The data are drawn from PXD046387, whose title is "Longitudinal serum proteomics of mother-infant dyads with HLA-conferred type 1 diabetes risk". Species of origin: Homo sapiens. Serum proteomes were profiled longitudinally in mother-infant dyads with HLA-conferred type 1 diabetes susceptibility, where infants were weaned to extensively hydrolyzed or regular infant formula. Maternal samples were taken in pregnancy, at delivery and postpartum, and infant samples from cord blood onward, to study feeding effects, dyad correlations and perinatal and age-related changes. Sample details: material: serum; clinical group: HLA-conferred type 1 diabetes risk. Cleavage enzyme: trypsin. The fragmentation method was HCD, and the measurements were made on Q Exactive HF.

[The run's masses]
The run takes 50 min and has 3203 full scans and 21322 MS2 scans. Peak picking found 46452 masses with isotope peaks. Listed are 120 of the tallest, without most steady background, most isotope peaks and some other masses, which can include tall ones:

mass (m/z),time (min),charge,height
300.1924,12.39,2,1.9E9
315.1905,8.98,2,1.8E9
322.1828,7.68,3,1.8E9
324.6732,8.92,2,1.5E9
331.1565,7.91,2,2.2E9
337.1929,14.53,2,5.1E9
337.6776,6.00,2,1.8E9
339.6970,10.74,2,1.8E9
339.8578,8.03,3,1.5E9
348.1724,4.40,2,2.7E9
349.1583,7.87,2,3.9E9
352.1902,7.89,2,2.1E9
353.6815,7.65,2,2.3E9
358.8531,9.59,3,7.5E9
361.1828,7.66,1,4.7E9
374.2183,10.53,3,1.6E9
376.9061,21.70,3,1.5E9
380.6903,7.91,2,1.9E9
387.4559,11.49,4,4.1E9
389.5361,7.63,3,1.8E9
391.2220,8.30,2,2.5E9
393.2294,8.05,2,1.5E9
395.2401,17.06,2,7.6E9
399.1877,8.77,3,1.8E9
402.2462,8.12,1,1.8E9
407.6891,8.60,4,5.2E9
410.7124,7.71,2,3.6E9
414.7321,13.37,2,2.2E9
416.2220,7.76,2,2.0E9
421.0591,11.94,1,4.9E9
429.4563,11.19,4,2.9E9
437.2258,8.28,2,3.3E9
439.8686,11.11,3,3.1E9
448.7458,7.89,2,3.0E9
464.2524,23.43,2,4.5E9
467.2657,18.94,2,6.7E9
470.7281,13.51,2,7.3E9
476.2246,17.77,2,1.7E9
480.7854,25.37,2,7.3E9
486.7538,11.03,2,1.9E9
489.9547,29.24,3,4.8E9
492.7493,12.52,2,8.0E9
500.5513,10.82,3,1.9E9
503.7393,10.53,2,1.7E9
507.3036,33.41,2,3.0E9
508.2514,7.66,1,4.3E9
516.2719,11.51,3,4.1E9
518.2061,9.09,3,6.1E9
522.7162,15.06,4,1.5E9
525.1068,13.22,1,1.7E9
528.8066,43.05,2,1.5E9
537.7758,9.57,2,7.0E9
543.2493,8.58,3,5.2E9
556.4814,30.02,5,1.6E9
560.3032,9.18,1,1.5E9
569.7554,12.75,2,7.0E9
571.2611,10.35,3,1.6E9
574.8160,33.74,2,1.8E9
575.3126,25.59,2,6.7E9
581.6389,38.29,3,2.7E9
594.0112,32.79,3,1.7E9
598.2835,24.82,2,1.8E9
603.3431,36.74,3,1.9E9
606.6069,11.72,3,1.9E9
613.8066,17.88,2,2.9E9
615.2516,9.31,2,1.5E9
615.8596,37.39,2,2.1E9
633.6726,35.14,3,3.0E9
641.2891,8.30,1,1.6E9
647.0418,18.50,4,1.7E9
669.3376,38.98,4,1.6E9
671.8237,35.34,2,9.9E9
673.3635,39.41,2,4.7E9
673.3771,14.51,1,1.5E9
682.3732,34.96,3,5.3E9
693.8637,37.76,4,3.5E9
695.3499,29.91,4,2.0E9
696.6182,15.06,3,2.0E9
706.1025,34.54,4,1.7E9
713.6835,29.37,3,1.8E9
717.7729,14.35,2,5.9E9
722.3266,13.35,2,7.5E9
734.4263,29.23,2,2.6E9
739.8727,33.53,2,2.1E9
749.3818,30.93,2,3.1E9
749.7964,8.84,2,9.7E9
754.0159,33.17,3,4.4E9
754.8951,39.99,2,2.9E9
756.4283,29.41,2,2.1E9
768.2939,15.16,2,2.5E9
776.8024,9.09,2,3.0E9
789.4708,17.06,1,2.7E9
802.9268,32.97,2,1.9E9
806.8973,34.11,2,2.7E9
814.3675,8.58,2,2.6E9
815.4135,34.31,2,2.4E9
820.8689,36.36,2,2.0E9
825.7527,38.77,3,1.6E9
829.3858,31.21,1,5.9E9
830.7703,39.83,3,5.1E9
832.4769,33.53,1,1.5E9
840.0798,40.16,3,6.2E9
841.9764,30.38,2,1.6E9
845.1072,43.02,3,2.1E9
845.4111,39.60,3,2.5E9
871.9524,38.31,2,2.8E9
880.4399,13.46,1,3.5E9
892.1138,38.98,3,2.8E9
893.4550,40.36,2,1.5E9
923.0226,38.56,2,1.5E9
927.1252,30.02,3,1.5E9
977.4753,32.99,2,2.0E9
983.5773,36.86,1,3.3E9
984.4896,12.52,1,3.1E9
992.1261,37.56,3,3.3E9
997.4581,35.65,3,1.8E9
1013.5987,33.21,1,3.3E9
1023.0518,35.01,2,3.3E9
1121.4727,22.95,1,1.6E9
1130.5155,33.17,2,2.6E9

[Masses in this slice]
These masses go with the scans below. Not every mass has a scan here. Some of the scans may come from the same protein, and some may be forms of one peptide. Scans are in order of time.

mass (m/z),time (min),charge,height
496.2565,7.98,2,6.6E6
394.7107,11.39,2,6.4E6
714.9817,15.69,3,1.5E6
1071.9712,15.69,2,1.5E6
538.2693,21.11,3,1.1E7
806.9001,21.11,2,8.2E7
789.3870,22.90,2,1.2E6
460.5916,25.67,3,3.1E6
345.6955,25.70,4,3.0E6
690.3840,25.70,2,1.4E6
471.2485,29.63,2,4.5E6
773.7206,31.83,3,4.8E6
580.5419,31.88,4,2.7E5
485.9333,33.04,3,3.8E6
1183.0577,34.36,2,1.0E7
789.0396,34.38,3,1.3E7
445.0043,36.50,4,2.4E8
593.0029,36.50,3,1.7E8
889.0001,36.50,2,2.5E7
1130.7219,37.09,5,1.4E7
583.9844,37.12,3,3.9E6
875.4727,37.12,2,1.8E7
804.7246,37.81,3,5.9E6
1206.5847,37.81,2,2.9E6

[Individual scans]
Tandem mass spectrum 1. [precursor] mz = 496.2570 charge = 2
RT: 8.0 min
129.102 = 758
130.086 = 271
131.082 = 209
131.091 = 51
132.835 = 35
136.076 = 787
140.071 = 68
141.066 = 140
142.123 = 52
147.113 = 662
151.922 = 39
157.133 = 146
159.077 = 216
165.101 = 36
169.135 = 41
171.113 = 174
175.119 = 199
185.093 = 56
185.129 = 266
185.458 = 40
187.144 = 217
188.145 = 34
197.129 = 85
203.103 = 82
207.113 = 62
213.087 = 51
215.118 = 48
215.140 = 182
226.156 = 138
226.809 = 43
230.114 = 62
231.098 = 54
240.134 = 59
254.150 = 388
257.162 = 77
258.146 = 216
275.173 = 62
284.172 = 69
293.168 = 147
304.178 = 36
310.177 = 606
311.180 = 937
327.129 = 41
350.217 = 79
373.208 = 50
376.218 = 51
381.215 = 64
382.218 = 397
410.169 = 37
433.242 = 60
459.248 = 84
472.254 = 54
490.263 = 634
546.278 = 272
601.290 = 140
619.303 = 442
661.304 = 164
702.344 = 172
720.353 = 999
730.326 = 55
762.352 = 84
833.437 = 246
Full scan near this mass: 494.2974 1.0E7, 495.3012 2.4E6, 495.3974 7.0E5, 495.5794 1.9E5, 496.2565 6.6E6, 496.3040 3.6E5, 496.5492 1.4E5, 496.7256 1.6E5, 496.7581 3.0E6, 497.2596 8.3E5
Possible peptides:
- GTLTEGGTQK (confidence 99%)
Ion assignments: y7 720.353; y1-H2O 129.102; y1 147.113; y5 490.263; y6 619.303; b3-H2O 254.150; y1-NH3 130.086; y8 833.437; internal TL-CO 187.144; b2 159.077; y2-NH3 258.146; a2 131.082; internal TL 215.140; y7-H2O 702.344; b2-H2O 141.066; y6-H2O 601.290; internal TL-H2O 197.129; internal TE-CO 203.103; y2-H2O 257.162; y2 275.173; internal TQ 230.114; y4 433.242; y5-H2O 472.254; internal TE 231.098; y1-NH3 iso1 131.091; internal TE-H2O 213.087; y3 376.218; b4 373.208; internal TL-CO iso1 188.145

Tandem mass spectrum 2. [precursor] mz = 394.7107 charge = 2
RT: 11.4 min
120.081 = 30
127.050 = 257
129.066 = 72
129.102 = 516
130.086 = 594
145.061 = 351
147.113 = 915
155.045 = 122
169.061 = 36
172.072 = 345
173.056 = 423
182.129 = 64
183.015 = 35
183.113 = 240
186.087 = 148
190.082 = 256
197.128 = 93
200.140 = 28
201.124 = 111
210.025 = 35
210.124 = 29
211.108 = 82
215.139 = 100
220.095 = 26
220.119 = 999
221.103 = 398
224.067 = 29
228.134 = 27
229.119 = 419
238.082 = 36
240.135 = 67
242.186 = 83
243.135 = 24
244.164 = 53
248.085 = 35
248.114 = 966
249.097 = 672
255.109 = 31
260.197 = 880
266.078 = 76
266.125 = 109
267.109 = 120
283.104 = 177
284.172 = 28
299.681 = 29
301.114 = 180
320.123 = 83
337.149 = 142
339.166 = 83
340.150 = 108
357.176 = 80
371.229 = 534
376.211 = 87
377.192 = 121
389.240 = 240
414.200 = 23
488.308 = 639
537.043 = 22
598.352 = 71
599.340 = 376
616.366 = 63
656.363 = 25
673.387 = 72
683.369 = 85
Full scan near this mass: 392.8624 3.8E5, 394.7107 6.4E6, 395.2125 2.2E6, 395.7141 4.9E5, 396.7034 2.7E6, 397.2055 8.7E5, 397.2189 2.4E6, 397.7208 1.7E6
Possible peptides:
- DGQLVEK (confidence 98%)
Ion assignments: y1 147.113; y4 488.308; y1-NH3 130.086; y1-H2O 129.102; b2 173.056; y5-NH3 599.340; a2 145.061; b3 301.114; b3-H2O 283.104; b2-H2O 155.045; y6 673.387; y5-H2O 598.352; y5 616.366; y5-H2O++ 299.681; y6-NH3 656.363; b4 414.200

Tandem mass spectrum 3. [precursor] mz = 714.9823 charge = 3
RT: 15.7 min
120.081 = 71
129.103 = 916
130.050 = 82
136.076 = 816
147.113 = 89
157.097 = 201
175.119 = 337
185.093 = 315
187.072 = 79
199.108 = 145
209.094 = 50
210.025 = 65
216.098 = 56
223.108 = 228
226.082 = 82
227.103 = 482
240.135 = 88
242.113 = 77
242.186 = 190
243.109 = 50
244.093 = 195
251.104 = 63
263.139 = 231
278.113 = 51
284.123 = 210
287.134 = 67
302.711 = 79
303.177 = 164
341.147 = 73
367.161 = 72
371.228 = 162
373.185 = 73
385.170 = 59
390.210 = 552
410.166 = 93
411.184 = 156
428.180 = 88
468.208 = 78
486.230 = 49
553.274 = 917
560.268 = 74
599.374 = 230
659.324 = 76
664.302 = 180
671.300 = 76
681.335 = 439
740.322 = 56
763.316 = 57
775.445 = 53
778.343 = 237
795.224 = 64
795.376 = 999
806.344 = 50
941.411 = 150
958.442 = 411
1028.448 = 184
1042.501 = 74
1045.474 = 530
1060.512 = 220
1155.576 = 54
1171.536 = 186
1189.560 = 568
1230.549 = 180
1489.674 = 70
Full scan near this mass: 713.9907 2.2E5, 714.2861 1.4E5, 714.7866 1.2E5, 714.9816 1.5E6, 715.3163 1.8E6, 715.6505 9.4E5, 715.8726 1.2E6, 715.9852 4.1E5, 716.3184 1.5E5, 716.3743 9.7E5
Possible peptides:
- GGEPSPEGTTGQSYNQYSQR (confidence 99%)
Ion assignments: y6 795.376; y4 553.274; imm Y 136.076; y3 390.210; y8 1045.474; internal EP 227.103; y5 681.335; y7 958.442; y1 175.119; internal PS 185.093; y6-NH3 778.343; internal SY-CO 223.108; internal GEP 284.123; internal PS-CO 157.097; b3 244.093; y8-NH3 1028.448; y10 1230.549; y5-NH3 664.302; y2 303.177; y7-NH3 941.411; internal EP-CO 199.108; b5-H2O 410.166; b5 428.180; b3-H2O 226.082; internal GE 187.072; internal PSPEG 468.208; b4 341.147; y3-NH3 373.185; y13 1489.674; internal TGQ 287.134; internal SY 251.104; internal PEGT 385.170; a3 216.098; internal YN 278.113; internal EP-H2O 209.094; internal NQ 243.109

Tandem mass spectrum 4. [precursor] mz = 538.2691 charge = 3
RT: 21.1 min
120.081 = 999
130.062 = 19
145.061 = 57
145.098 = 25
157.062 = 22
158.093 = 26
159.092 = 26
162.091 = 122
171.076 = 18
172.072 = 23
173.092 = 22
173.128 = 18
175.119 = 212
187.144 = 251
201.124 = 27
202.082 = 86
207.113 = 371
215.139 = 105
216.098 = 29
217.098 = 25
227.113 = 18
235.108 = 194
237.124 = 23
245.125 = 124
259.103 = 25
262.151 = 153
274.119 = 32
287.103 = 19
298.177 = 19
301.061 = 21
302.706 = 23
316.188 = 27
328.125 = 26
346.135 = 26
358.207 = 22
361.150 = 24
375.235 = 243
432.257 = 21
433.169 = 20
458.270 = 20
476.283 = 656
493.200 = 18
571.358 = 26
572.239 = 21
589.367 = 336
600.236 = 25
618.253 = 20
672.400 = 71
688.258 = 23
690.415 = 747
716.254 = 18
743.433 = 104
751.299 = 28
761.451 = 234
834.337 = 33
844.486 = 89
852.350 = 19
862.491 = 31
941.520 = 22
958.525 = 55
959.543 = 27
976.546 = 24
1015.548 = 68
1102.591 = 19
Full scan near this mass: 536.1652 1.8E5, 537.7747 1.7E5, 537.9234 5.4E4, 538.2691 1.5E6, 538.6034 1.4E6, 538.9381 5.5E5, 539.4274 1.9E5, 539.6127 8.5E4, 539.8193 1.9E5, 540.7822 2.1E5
Possible peptides:
- FSGSNSGNTATLTISR (confidence 99%)
Ion assignments: imm F 120.081; y6 690.415; y4 476.283; a2 207.113; y5 589.367; internal TL-CO 187.144; y3 375.235; y7 761.451; y1 175.119; b2 235.108; y2 262.151; y2-NH3 245.125; internal TL 215.139; y7-H2O 743.433; y8-H2O 844.486; internal SN 202.082; y6-H2O 672.400; y10-H2O 1015.548; internal SG 145.061; y9-H2O 958.525; b9-H2O 834.337; b3-H2O 274.119; y8 862.491; internal NT 216.098; b8 751.299; internal IS 201.124; internal TLT 316.188; internal SGSN 346.135; y1-NH3 158.093; y5-H2O 571.358; internal GSN 259.103; b2-H2O 217.098; internal TA-CO 145.098; y9 976.546; b4-H2O 361.150; internal GN 172.072; y3-NH3 358.207; internal TA 173.092; y4-H2O 458.270; b9 852.350; y11-H2O 1102.591; internal TLT-H2O 298.177; internal IS-CO 173.128; b5 493.200

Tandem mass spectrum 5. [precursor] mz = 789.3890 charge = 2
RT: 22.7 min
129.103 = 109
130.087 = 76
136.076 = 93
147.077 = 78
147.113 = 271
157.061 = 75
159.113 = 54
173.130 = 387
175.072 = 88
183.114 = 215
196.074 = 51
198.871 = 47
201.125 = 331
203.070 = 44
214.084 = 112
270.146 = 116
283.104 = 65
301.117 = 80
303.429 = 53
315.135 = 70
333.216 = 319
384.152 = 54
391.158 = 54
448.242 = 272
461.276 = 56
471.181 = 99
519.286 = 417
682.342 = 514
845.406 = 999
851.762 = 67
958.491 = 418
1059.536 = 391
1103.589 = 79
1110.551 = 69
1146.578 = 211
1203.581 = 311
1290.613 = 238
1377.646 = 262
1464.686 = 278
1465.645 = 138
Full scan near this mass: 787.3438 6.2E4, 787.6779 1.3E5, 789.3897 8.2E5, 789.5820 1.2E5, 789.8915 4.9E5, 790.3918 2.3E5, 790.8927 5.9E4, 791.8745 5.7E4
Possible peptides:
- ISSSGSTIYYADSVK (confidence 99%)
Ion assignments: y7 845.406; y6 682.342; y8 958.491; y5 519.286; y9 1059.536; a2 173.130; b2 201.125; y3 333.216; y11 1203.581; y14 1464.686; y4 448.242; y1 147.113; y13 1377.646; y12 1290.613; b2-H2O 183.114; y10 1146.578; b3-H2O 270.146; y1-H2O 129.103; imm Y 136.076; internal SS 175.072; internal SS-CO 147.077; y1-NH3 130.087; internal SS-H2O 157.061

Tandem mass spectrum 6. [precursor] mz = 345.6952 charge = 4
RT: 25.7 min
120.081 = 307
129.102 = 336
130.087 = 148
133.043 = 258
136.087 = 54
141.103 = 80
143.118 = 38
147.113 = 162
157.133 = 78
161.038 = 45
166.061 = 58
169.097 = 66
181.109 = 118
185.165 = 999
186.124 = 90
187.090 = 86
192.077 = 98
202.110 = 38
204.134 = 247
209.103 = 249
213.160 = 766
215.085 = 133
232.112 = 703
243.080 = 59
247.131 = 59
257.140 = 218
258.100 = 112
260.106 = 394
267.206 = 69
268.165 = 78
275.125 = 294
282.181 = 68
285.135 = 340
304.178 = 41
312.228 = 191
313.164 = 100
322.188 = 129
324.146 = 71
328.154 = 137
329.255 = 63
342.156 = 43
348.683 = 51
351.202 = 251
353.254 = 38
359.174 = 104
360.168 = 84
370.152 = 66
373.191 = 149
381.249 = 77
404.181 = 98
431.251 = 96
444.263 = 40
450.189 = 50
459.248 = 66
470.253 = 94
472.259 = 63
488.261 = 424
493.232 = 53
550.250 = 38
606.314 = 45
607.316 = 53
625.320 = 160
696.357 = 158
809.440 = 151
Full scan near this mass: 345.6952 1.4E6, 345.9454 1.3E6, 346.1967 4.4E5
Possible peptides:
- VLVC(cam)VLAHHFGK (confidence 99%)
Ion assignments: a2 185.165; b2 213.160; internal VC(cam)-CO 232.112; y4 488.261; internal VC(cam) 260.106; internal HF 285.135; y1-H2O 129.102; imm F 120.081; internal HH 275.125; imm C(cam) 133.043; y3 351.202; internal AH 209.103; y2 204.134; internal HF-CO 257.140; b3 312.228; y1 147.113; y5 625.320; y6 696.357; y7 809.440; internal LVC(cam) 373.191; y1-NH3 130.087; internal LAH 322.188; internal AH-CO 181.109; internal VC(cam)V 359.174; y5++ 313.164; y4-H2O 470.253; y2-H2O 186.124; internal LAHH 459.248; b4 472.259; internal HH-CO 247.131; internal AHHF 493.232; y6++ 348.683; internal HFG 342.156; a4 444.263

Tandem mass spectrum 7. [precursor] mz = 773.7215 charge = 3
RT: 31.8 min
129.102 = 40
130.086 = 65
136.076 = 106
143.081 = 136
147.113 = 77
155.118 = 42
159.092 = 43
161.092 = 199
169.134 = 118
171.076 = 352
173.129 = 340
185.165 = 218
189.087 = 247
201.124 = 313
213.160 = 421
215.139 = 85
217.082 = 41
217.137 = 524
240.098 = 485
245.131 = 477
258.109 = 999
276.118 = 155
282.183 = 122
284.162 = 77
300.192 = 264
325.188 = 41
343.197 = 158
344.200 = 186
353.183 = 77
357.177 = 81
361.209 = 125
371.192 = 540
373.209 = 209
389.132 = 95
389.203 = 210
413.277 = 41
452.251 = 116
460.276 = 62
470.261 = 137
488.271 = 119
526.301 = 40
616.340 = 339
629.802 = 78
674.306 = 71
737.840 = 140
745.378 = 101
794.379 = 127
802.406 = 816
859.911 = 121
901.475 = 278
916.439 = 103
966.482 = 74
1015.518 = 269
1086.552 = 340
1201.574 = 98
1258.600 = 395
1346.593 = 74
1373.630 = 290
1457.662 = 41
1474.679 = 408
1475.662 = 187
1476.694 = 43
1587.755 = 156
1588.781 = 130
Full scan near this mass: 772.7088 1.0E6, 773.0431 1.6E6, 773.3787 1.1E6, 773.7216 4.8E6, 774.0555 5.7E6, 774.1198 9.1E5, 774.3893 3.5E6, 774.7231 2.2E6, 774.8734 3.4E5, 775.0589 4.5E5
Possible peptides:
- STSIVIMLTDGDANVGESRPEK (confidence 99%)
Ion assignments: b3-H2O 258.109; y7 802.406; b4-H2O 371.192; internal IM-CO 217.137; internal IM 245.131; internal IV 213.160; y14 1474.679; y12 1258.600; b2-H2O 171.076; internal SI-CO 173.129; y10 1086.552; y5 616.340; internal SI 201.124; y13 1373.630; y8 901.475; y9 1015.518; internal SIV 300.192; b2 189.087; internal IV-CO 185.165; b4 389.203; y3 373.209; a2 161.092; internal VIM 344.200; y15 1587.755; b3 276.118; y14++ 737.840; b5-H2O 470.261; y15++ 794.379; a4 361.209; internal SIV-H2O 282.183; y16++ 859.911; b5 488.271; y17++ 916.439; y6 745.378; y11 1201.574; internal TDGD 389.132; internal LT 215.139; y12++ 629.802; y1 147.113; y1-NH3 130.086; a5 460.276; internal SIVI 413.277; internal TD 217.082; y14-NH3 1457.662; y1-H2O 129.102

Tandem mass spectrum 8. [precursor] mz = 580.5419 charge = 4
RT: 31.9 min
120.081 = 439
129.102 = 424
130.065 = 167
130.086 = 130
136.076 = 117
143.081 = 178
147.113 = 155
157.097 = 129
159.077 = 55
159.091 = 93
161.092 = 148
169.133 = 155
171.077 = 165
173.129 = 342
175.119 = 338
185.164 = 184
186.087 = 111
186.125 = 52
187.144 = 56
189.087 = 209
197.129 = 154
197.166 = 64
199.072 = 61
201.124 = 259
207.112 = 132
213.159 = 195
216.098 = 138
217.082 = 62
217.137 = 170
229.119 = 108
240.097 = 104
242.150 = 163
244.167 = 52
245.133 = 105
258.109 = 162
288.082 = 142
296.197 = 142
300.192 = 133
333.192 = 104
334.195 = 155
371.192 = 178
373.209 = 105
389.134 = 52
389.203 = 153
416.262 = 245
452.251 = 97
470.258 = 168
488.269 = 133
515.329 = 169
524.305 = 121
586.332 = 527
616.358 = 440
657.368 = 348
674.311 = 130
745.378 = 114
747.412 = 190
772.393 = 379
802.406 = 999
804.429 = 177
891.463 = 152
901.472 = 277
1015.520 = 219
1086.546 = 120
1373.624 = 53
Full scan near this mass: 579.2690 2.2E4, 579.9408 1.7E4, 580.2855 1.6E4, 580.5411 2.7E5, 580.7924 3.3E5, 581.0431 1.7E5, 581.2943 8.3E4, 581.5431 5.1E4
The same neutral mass as scan 7, in a different charge state and at about the same time. The peaks in common include that scan's y1, y3, y6, y7, y8, y9, y10 and y13.
Possible peptides:
- STSIVIMLTDGDANVGESRPEK (confidence 99%)
Ion assignments: y7 802.406; y1-H2O 129.102; y8 901.472; y9 1015.520; b2 189.087; b4-H2O 371.192; b5-H2O 470.258; b2-H2O 171.077; b3-H2O 258.109; y1 147.113; b4 389.203; a2 161.092; internal DGD 288.082; b5 488.269; internal SIV 300.192; y1-NH3 130.086; y10 1086.546; y6 745.378; y3 373.209; y13 1373.624

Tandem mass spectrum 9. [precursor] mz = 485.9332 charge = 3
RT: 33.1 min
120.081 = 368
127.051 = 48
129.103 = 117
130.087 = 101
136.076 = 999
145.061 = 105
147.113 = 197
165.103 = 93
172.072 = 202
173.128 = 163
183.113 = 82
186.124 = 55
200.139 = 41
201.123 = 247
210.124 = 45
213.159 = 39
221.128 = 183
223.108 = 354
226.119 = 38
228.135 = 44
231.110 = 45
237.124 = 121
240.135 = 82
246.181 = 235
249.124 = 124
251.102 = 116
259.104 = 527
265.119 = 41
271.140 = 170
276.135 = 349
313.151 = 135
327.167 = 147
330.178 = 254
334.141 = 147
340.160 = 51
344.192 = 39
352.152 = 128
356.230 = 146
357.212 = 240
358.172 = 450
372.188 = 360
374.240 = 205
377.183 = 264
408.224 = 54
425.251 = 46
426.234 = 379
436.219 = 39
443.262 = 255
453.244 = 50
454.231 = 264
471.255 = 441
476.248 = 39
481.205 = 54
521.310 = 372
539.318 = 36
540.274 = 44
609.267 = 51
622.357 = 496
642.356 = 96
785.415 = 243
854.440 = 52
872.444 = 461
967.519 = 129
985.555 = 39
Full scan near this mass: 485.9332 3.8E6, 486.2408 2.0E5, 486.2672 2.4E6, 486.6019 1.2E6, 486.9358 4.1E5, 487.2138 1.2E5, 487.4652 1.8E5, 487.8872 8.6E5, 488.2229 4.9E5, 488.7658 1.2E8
Possible peptides:
- LSGNVLSYTFQVK (confidence 99%)
Ion assignments: imm Y 136.076; internal SGN 259.104; y5 622.357; y7 872.444; internal SGNV 358.172; b5 471.255; y4 521.310; imm F 120.081; b4 372.188; internal SY-CO 223.108; internal FQ 276.135; internal TFQ 377.183; b5-NH3 454.231; a5 443.262; b2 201.123; y6 785.415; y3-NH3 357.212; y2 246.181; y3 374.240; internal GN 172.072; y1 147.113; internal TF-CO 221.128; internal GNV 271.140; a2 173.128; internal SYT-H2O 334.141; y3-H2O 356.230; y8-H2O 967.519; internal SYT 352.152; internal TF 249.124; internal YT-CO 237.124; y1-H2O 129.103; internal SY 251.102; internal SG 145.061; y1-NH3 130.087; b3-H2O 240.135; b2-H2O 183.113; y7-H2O 854.440; b5-H2O 453.244; internal SG-H2O 127.051; internal QV 228.135; internal YT 265.119; internal QV-CO 200.139; a4 344.192; internal VL 213.159; internal TFQV 476.248

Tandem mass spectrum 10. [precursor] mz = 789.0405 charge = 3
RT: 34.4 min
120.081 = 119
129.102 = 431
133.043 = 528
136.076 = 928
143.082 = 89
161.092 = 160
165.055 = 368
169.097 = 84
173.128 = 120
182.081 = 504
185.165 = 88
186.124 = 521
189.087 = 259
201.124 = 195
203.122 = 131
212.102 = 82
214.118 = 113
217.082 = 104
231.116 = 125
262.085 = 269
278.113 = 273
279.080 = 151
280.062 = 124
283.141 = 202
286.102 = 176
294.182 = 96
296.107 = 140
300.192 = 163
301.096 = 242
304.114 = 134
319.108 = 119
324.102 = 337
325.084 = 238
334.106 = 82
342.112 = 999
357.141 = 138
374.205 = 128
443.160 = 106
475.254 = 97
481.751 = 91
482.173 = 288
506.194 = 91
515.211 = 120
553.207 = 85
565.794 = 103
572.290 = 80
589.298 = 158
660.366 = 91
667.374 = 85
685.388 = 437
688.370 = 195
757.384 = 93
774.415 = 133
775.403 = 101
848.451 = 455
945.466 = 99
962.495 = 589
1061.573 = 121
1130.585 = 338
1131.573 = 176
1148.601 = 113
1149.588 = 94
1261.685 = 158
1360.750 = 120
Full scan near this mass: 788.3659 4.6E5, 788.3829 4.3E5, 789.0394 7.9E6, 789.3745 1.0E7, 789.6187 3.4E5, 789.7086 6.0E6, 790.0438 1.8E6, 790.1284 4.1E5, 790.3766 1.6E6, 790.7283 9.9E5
Possible peptides:
- STGKPTLYNVSLVMSDTAGTC(cam)Y (confidence 98%)
Ion assignments: y2 342.112; imm Y 136.076; b9 962.495; imm C(cam) 133.043; internal GK 186.124; y1 182.081; b8 848.451; b7 685.388; b11-H2O 1130.585; y2-H2O 324.102; y4-H2O 482.173; internal YN 278.113; internal TC(cam) 262.085; b2 189.087; internal GTC(cam)-H2O 301.096; internal PTLYNV 688.370; internal SL 201.124; b11-NH3 1131.573; internal SDT-H2O 286.102; internal VSL 300.192; a2 161.092; internal PTLYN 589.298; b12 1261.685; internal SDT 304.114; internal VM-CO 203.122; b4 374.205; internal VM 231.116; b10 1061.573; b13 1360.750; internal SL-CO 173.128; internal GTC(cam) 319.108; b11 1148.601; internal NV 214.118; y3 443.160; internal DT 217.082; b11-H2O++ 565.794; b9-NH3 945.466; internal PTLY 475.254; b9++ 481.751; y5-H2O 553.207; b7-H2O 667.374; internal MSD 334.106

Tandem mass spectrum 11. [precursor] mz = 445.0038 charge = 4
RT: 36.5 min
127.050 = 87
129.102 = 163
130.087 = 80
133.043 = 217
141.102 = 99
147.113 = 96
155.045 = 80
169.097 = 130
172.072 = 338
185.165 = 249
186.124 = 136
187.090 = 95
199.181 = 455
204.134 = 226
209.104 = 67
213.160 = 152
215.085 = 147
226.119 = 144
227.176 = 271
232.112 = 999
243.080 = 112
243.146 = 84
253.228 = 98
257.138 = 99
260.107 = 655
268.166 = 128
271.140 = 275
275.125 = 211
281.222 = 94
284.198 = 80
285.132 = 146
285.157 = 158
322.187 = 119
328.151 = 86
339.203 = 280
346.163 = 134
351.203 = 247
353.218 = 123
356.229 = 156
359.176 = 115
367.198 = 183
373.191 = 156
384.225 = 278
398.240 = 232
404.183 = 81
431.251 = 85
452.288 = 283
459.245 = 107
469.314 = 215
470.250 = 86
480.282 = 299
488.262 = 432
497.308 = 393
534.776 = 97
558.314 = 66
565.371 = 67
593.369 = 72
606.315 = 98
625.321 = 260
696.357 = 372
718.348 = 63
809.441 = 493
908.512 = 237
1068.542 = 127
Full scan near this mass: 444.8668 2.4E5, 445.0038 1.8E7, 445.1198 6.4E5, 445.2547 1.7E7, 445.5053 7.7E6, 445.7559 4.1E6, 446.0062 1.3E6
Relative to scan 6, this peptide measures about 397.23 Da heavier. Shared peaks include that scan's y1, y2, y3, y4, y5, y6 and y7.
Possible peptides:
- LLGNVLVC(cam)VLAHHFGK (confidence 99%)
Ion assignments: y7 809.441; a2 199.181; y4 488.262; b5 497.308; y6 696.357; b5-NH3 480.282; internal LGNV 384.225; internal GNV 271.140; b2 227.176; y5 625.321; y3 351.203; y8 908.512; b4 398.240; y2 204.134; imm C(cam) 133.043; a5 469.314; y1-H2O 129.102; internal LGN 285.157; internal LVC(cam) 373.191; y2-H2O 186.124; internal AHH 346.163; y9 1068.542; internal LAH 322.187; internal VC(cam)V 359.176; internal LAHH 459.245; y9++ 534.776; y1 147.113; y4-H2O 470.250; b3 284.198; y1-NH3 130.087; b6-NH3 593.369

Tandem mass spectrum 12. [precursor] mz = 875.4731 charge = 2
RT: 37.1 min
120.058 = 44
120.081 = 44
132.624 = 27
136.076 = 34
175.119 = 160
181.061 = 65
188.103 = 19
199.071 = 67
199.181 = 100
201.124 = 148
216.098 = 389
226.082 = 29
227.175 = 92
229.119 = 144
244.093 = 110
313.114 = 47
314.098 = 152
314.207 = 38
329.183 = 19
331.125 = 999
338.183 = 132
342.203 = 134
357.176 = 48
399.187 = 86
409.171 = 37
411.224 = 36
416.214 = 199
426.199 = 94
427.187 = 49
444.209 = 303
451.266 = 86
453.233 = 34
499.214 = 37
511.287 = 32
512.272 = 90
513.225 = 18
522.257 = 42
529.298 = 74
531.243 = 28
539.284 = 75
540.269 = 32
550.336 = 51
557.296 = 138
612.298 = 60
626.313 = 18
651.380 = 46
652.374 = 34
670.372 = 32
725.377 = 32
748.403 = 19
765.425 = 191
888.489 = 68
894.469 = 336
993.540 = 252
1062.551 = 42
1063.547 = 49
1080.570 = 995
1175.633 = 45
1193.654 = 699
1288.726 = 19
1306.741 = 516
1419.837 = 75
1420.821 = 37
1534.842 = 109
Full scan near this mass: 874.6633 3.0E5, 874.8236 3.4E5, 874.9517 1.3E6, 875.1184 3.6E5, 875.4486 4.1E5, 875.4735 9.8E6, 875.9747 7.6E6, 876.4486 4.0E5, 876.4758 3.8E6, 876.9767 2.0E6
Possible peptides:
- SQDILLSVENTVIYR (confidence 99%)
Ion assignments: b3 331.125; y9 1080.570; y10 1193.654; y11 1306.741; b2 216.098; y7 894.469; b4 444.209; y8 993.540; a4 416.214; y6 765.425; y1 175.119; b3-NH3 314.098; internal LS 201.124; internal DI 229.119; b5 557.296; internal DIL 342.203; y2 338.183; internal QD 244.093; y13 1534.842; internal IL-CO 199.181; b4-H2O 426.199; internal IL 227.175; y3 451.266; b5-H2O 539.284; a5 529.298; b2-NH3 199.071; y4 550.336; y9-NH3 1063.547; b4-NH3 427.187; internal QDI 357.176; b3-H2O 313.114; y5 651.380; y10-H2O 1175.633; y9-H2O 1062.551; internal LLS 314.207; imm Y 136.076; b6-H2O 652.374; b6 670.372; b5-NH3 540.269; a2 188.103; y6-NH3 748.403; y11-H2O 1288.726

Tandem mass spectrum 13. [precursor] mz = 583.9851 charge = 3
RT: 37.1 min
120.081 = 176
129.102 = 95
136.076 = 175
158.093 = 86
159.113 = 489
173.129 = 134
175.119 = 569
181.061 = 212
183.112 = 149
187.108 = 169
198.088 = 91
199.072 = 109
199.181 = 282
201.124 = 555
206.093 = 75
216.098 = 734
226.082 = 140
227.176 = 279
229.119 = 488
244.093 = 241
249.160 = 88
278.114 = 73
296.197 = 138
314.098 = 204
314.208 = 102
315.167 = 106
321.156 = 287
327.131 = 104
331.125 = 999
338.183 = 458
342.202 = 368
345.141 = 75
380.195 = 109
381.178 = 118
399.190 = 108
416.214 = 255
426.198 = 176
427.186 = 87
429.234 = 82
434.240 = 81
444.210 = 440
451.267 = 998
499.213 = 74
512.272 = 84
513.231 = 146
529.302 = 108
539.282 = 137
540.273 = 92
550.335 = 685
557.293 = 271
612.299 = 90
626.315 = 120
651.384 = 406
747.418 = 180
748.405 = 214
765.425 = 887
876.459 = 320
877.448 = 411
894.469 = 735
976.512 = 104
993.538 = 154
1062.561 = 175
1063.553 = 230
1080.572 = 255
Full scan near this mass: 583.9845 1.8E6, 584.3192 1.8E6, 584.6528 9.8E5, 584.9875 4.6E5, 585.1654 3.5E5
Same neutral mass as scan 12, at another charge and at about the same time. Shared peaks include that scan's y2, y3, y4, y5, y6, y7, y8 and y9.
Possible peptides:
- SQDILLSVENTVIYR (confidence 99%)
Ion assignments: b3 331.125; y3 451.267; y6 765.425; y7 894.469; b2 216.098; y4 550.335; y1 175.119; internal LS 201.124; internal SV-CO 159.113; internal DI 229.119; y2 338.183; b4 444.210; y7-NH3 877.448; y5 651.384; internal DIL 342.202; y7-H2O 876.459; y2-NH3 321.156; internal IL-CO 199.181; internal IL 227.176; b5 557.293; y9 1080.572; a4 416.214; internal QD 244.093; y9-NH3 1063.553; y6-NH3 748.405; b3-NH3 314.098; y6-H2O 747.418; b4-H2O 426.198; imm Y 136.076; y9-H2O 1062.561; internal SV 187.108; y8 993.538; internal LS-H2O 183.112; internal LLS-H2O 296.197; b5-H2O 539.282; internal LS-CO 173.129; b2-NH3 199.072; a5 529.302; internal NTV 315.167; internal ENT-H2O 327.131; y8-NH3 976.512; internal LLS 314.208; b5-NH3 540.273; b2-H2O 198.088; b4-NH3 427.186; y1-NH3 158.093; internal LSVE 429.234; y3-NH3 434.240; internal ENT 345.141

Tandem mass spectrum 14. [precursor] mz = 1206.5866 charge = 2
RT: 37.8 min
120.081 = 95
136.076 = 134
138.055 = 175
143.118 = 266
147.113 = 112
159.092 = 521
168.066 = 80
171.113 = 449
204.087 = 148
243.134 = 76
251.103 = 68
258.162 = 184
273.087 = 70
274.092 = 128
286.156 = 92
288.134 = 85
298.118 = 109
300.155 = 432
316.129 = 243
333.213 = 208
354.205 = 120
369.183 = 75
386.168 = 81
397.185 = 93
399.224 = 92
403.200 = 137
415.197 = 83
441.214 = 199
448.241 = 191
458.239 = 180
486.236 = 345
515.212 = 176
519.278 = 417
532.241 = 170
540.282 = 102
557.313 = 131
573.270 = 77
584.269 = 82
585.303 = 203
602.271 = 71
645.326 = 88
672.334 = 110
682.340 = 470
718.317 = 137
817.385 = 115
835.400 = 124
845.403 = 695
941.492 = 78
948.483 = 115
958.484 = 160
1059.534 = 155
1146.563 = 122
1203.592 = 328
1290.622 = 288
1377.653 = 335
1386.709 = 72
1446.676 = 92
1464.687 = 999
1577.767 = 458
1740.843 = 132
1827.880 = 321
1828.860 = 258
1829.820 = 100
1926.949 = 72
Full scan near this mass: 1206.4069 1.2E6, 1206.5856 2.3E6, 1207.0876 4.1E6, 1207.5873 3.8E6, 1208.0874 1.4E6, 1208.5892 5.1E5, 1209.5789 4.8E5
Relative to scan 5, this peptide measures about 834.40 Da heavier. Recurring here: scan 5's y7, y8, y9, y10, y11, y12, y13 and y14.
Possible peptides:
- GLEWVSYISSSGSTIYYADSVK (confidence 99%)
Ion assignments: y14 1464.687; y7 845.403; imm W 159.092; y6 682.340; y15 1577.767; b2 171.113; b3 300.155; y5 519.278; b4 486.236; y13 1377.653; y11 1203.592; y17 1827.880; y12 1290.622; a2 143.118; internal EW 316.129; y3 333.213; b5 585.303; y4 448.241; internal WV-CO 258.162; a4 458.239; y8 958.484; y9 1059.534; imm Y 136.076; y16 1740.843; a5 557.313; b7 835.400; y10 1146.563; b7-H2O 817.385; b8 948.483; y1 147.113; b6 672.334; internal EW-H2O 298.118; internal EWV-H2O 397.185; internal WV 286.156; y14-H2O 1446.676; internal EW-CO 288.134; internal EWV 415.197; internal LE 243.134; y18 1926.949; internal SY 251.103

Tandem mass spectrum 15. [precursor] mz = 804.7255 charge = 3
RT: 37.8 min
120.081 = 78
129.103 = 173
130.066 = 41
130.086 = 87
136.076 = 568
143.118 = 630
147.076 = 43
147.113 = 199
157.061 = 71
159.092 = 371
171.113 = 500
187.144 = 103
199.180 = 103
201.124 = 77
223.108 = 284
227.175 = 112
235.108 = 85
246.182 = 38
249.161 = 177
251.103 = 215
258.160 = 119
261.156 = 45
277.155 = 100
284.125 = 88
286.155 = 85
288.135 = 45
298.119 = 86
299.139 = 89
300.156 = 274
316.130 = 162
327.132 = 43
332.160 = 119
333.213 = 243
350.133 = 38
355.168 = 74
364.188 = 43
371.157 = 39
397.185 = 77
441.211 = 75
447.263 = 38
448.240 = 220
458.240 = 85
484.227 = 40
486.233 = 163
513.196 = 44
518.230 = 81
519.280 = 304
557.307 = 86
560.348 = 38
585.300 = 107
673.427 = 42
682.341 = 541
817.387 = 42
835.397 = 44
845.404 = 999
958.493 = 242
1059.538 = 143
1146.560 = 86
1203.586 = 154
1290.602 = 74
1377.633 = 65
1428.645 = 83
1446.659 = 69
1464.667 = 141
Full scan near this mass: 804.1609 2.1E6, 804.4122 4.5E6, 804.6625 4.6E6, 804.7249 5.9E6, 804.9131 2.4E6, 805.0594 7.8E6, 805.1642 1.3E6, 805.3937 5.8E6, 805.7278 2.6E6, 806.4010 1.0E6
Same neutral mass as scan 14, at another charge and at about the same time. Shared peaks include that scan's y7, y8, y9, y10, y11, y12, y13 and y14.
Possible peptides:
- GLEWVSYISSSGSTIYYADSVK (confidence 99%)
Ion assignments: y7 845.404; a2 143.118; imm Y 136.076; y6 682.341; b2 171.113; imm W 159.092; y5 519.280; internal SY-CO 223.108; b3 300.156; y3 333.213; y8 958.493; y4 448.240; internal SY 251.103; y1 147.113; internal YI-CO 249.161; y1-H2O 129.103; b4 486.233; internal EW 316.130; y11 1203.586; y9 1059.538; y14 1464.667; internal WV-CO 258.160; b5 585.300; internal YI 277.155; internal YY-CO 299.139; y1-NH3 130.086; internal EW-H2O 298.119; y10 1146.560; a5 557.307; a4 458.240; internal WV 286.155; internal YA 235.108; internal IS 201.124; y12 1290.602; y14-H2O 1446.659; y13 1377.633; internal EW-CO 288.135; b7 835.397; internal YYAD 513.196; internal SYI 364.188; internal YY 327.132; b7-H2O 817.387; y2 246.182; internal YAD 350.133

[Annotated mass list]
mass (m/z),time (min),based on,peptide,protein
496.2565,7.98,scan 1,GTLTEGGTQK,F5
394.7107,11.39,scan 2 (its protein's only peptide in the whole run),DGQLVEK,MINPP1 (rests on one peptide)
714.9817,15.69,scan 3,GGEPSPEGTTGQSYNQYSQR,FN1
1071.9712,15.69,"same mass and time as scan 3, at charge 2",GGEPSPEGTTGQSYNQYSQR,FN1
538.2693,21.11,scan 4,FSGSNSGNTATLTISR,IGLV3-9 (or a close relative)
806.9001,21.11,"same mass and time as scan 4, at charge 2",FSGSNSGNTATLTISR,IGLV3-9 (or a close relative)
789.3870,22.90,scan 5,ISSSGSTIYYADSVK,IGHV3-48
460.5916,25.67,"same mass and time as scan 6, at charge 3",VLVC(cam)VLAHHFGK,HBB (or a close relative)
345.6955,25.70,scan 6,VLVC(cam)VLAHHFGK,HBB (or a close relative)
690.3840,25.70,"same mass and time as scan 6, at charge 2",VLVC(cam)VLAHHFGK,HBB (or a close relative)
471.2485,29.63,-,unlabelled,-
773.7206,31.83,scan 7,STSIVIMLTDGDANVGESRPEK,ITIH3
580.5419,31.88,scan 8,STSIVIMLTDGDANVGESRPEK,ITIH3
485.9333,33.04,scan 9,LSGNVLSYTFQVK,C7
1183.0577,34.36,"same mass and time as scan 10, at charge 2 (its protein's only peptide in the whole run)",STGKPTLYNVSLVMSDTAGTC(cam)Y,Immunoglobulin mu heavy chain (P0DOX6) (rests on one peptide)
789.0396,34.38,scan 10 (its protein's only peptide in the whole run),STGKPTLYNVSLVMSDTAGTC(cam)Y,Immunoglobulin mu heavy chain (P0DOX6) (rests on one peptide)
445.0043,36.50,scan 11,LLGNVLVC(cam)VLAHHFGK,HBB (or a close relative)
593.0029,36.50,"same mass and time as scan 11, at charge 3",LLGNVLVC(cam)VLAHHFGK,HBB (or a close relative)
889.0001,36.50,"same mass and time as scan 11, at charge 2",LLGNVLVC(cam)VLAHHFGK,HBB (or a close relative)
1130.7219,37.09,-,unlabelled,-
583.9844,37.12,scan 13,SQDILLSVENTVIYR,PROS1
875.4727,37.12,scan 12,SQDILLSVENTVIYR,PROS1
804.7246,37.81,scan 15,GLEWVSYISSSGSTIYYADSVK,IGHV3-48
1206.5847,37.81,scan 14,GLEWVSYISSSGSTIYYADSVK,IGHV3-48

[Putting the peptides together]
- Scans 5, 14 and 15: 2 peptides of Immunoglobulin heavy variable 3-48 (IGHV3-48, P01763). These scans cover residues 63-84 of its 117 residues.
- Scans 6 and 11: 2 peptides of Hemoglobin subunit beta (HBB, P68871). These scans cover residues 106-121 of its 147 residues.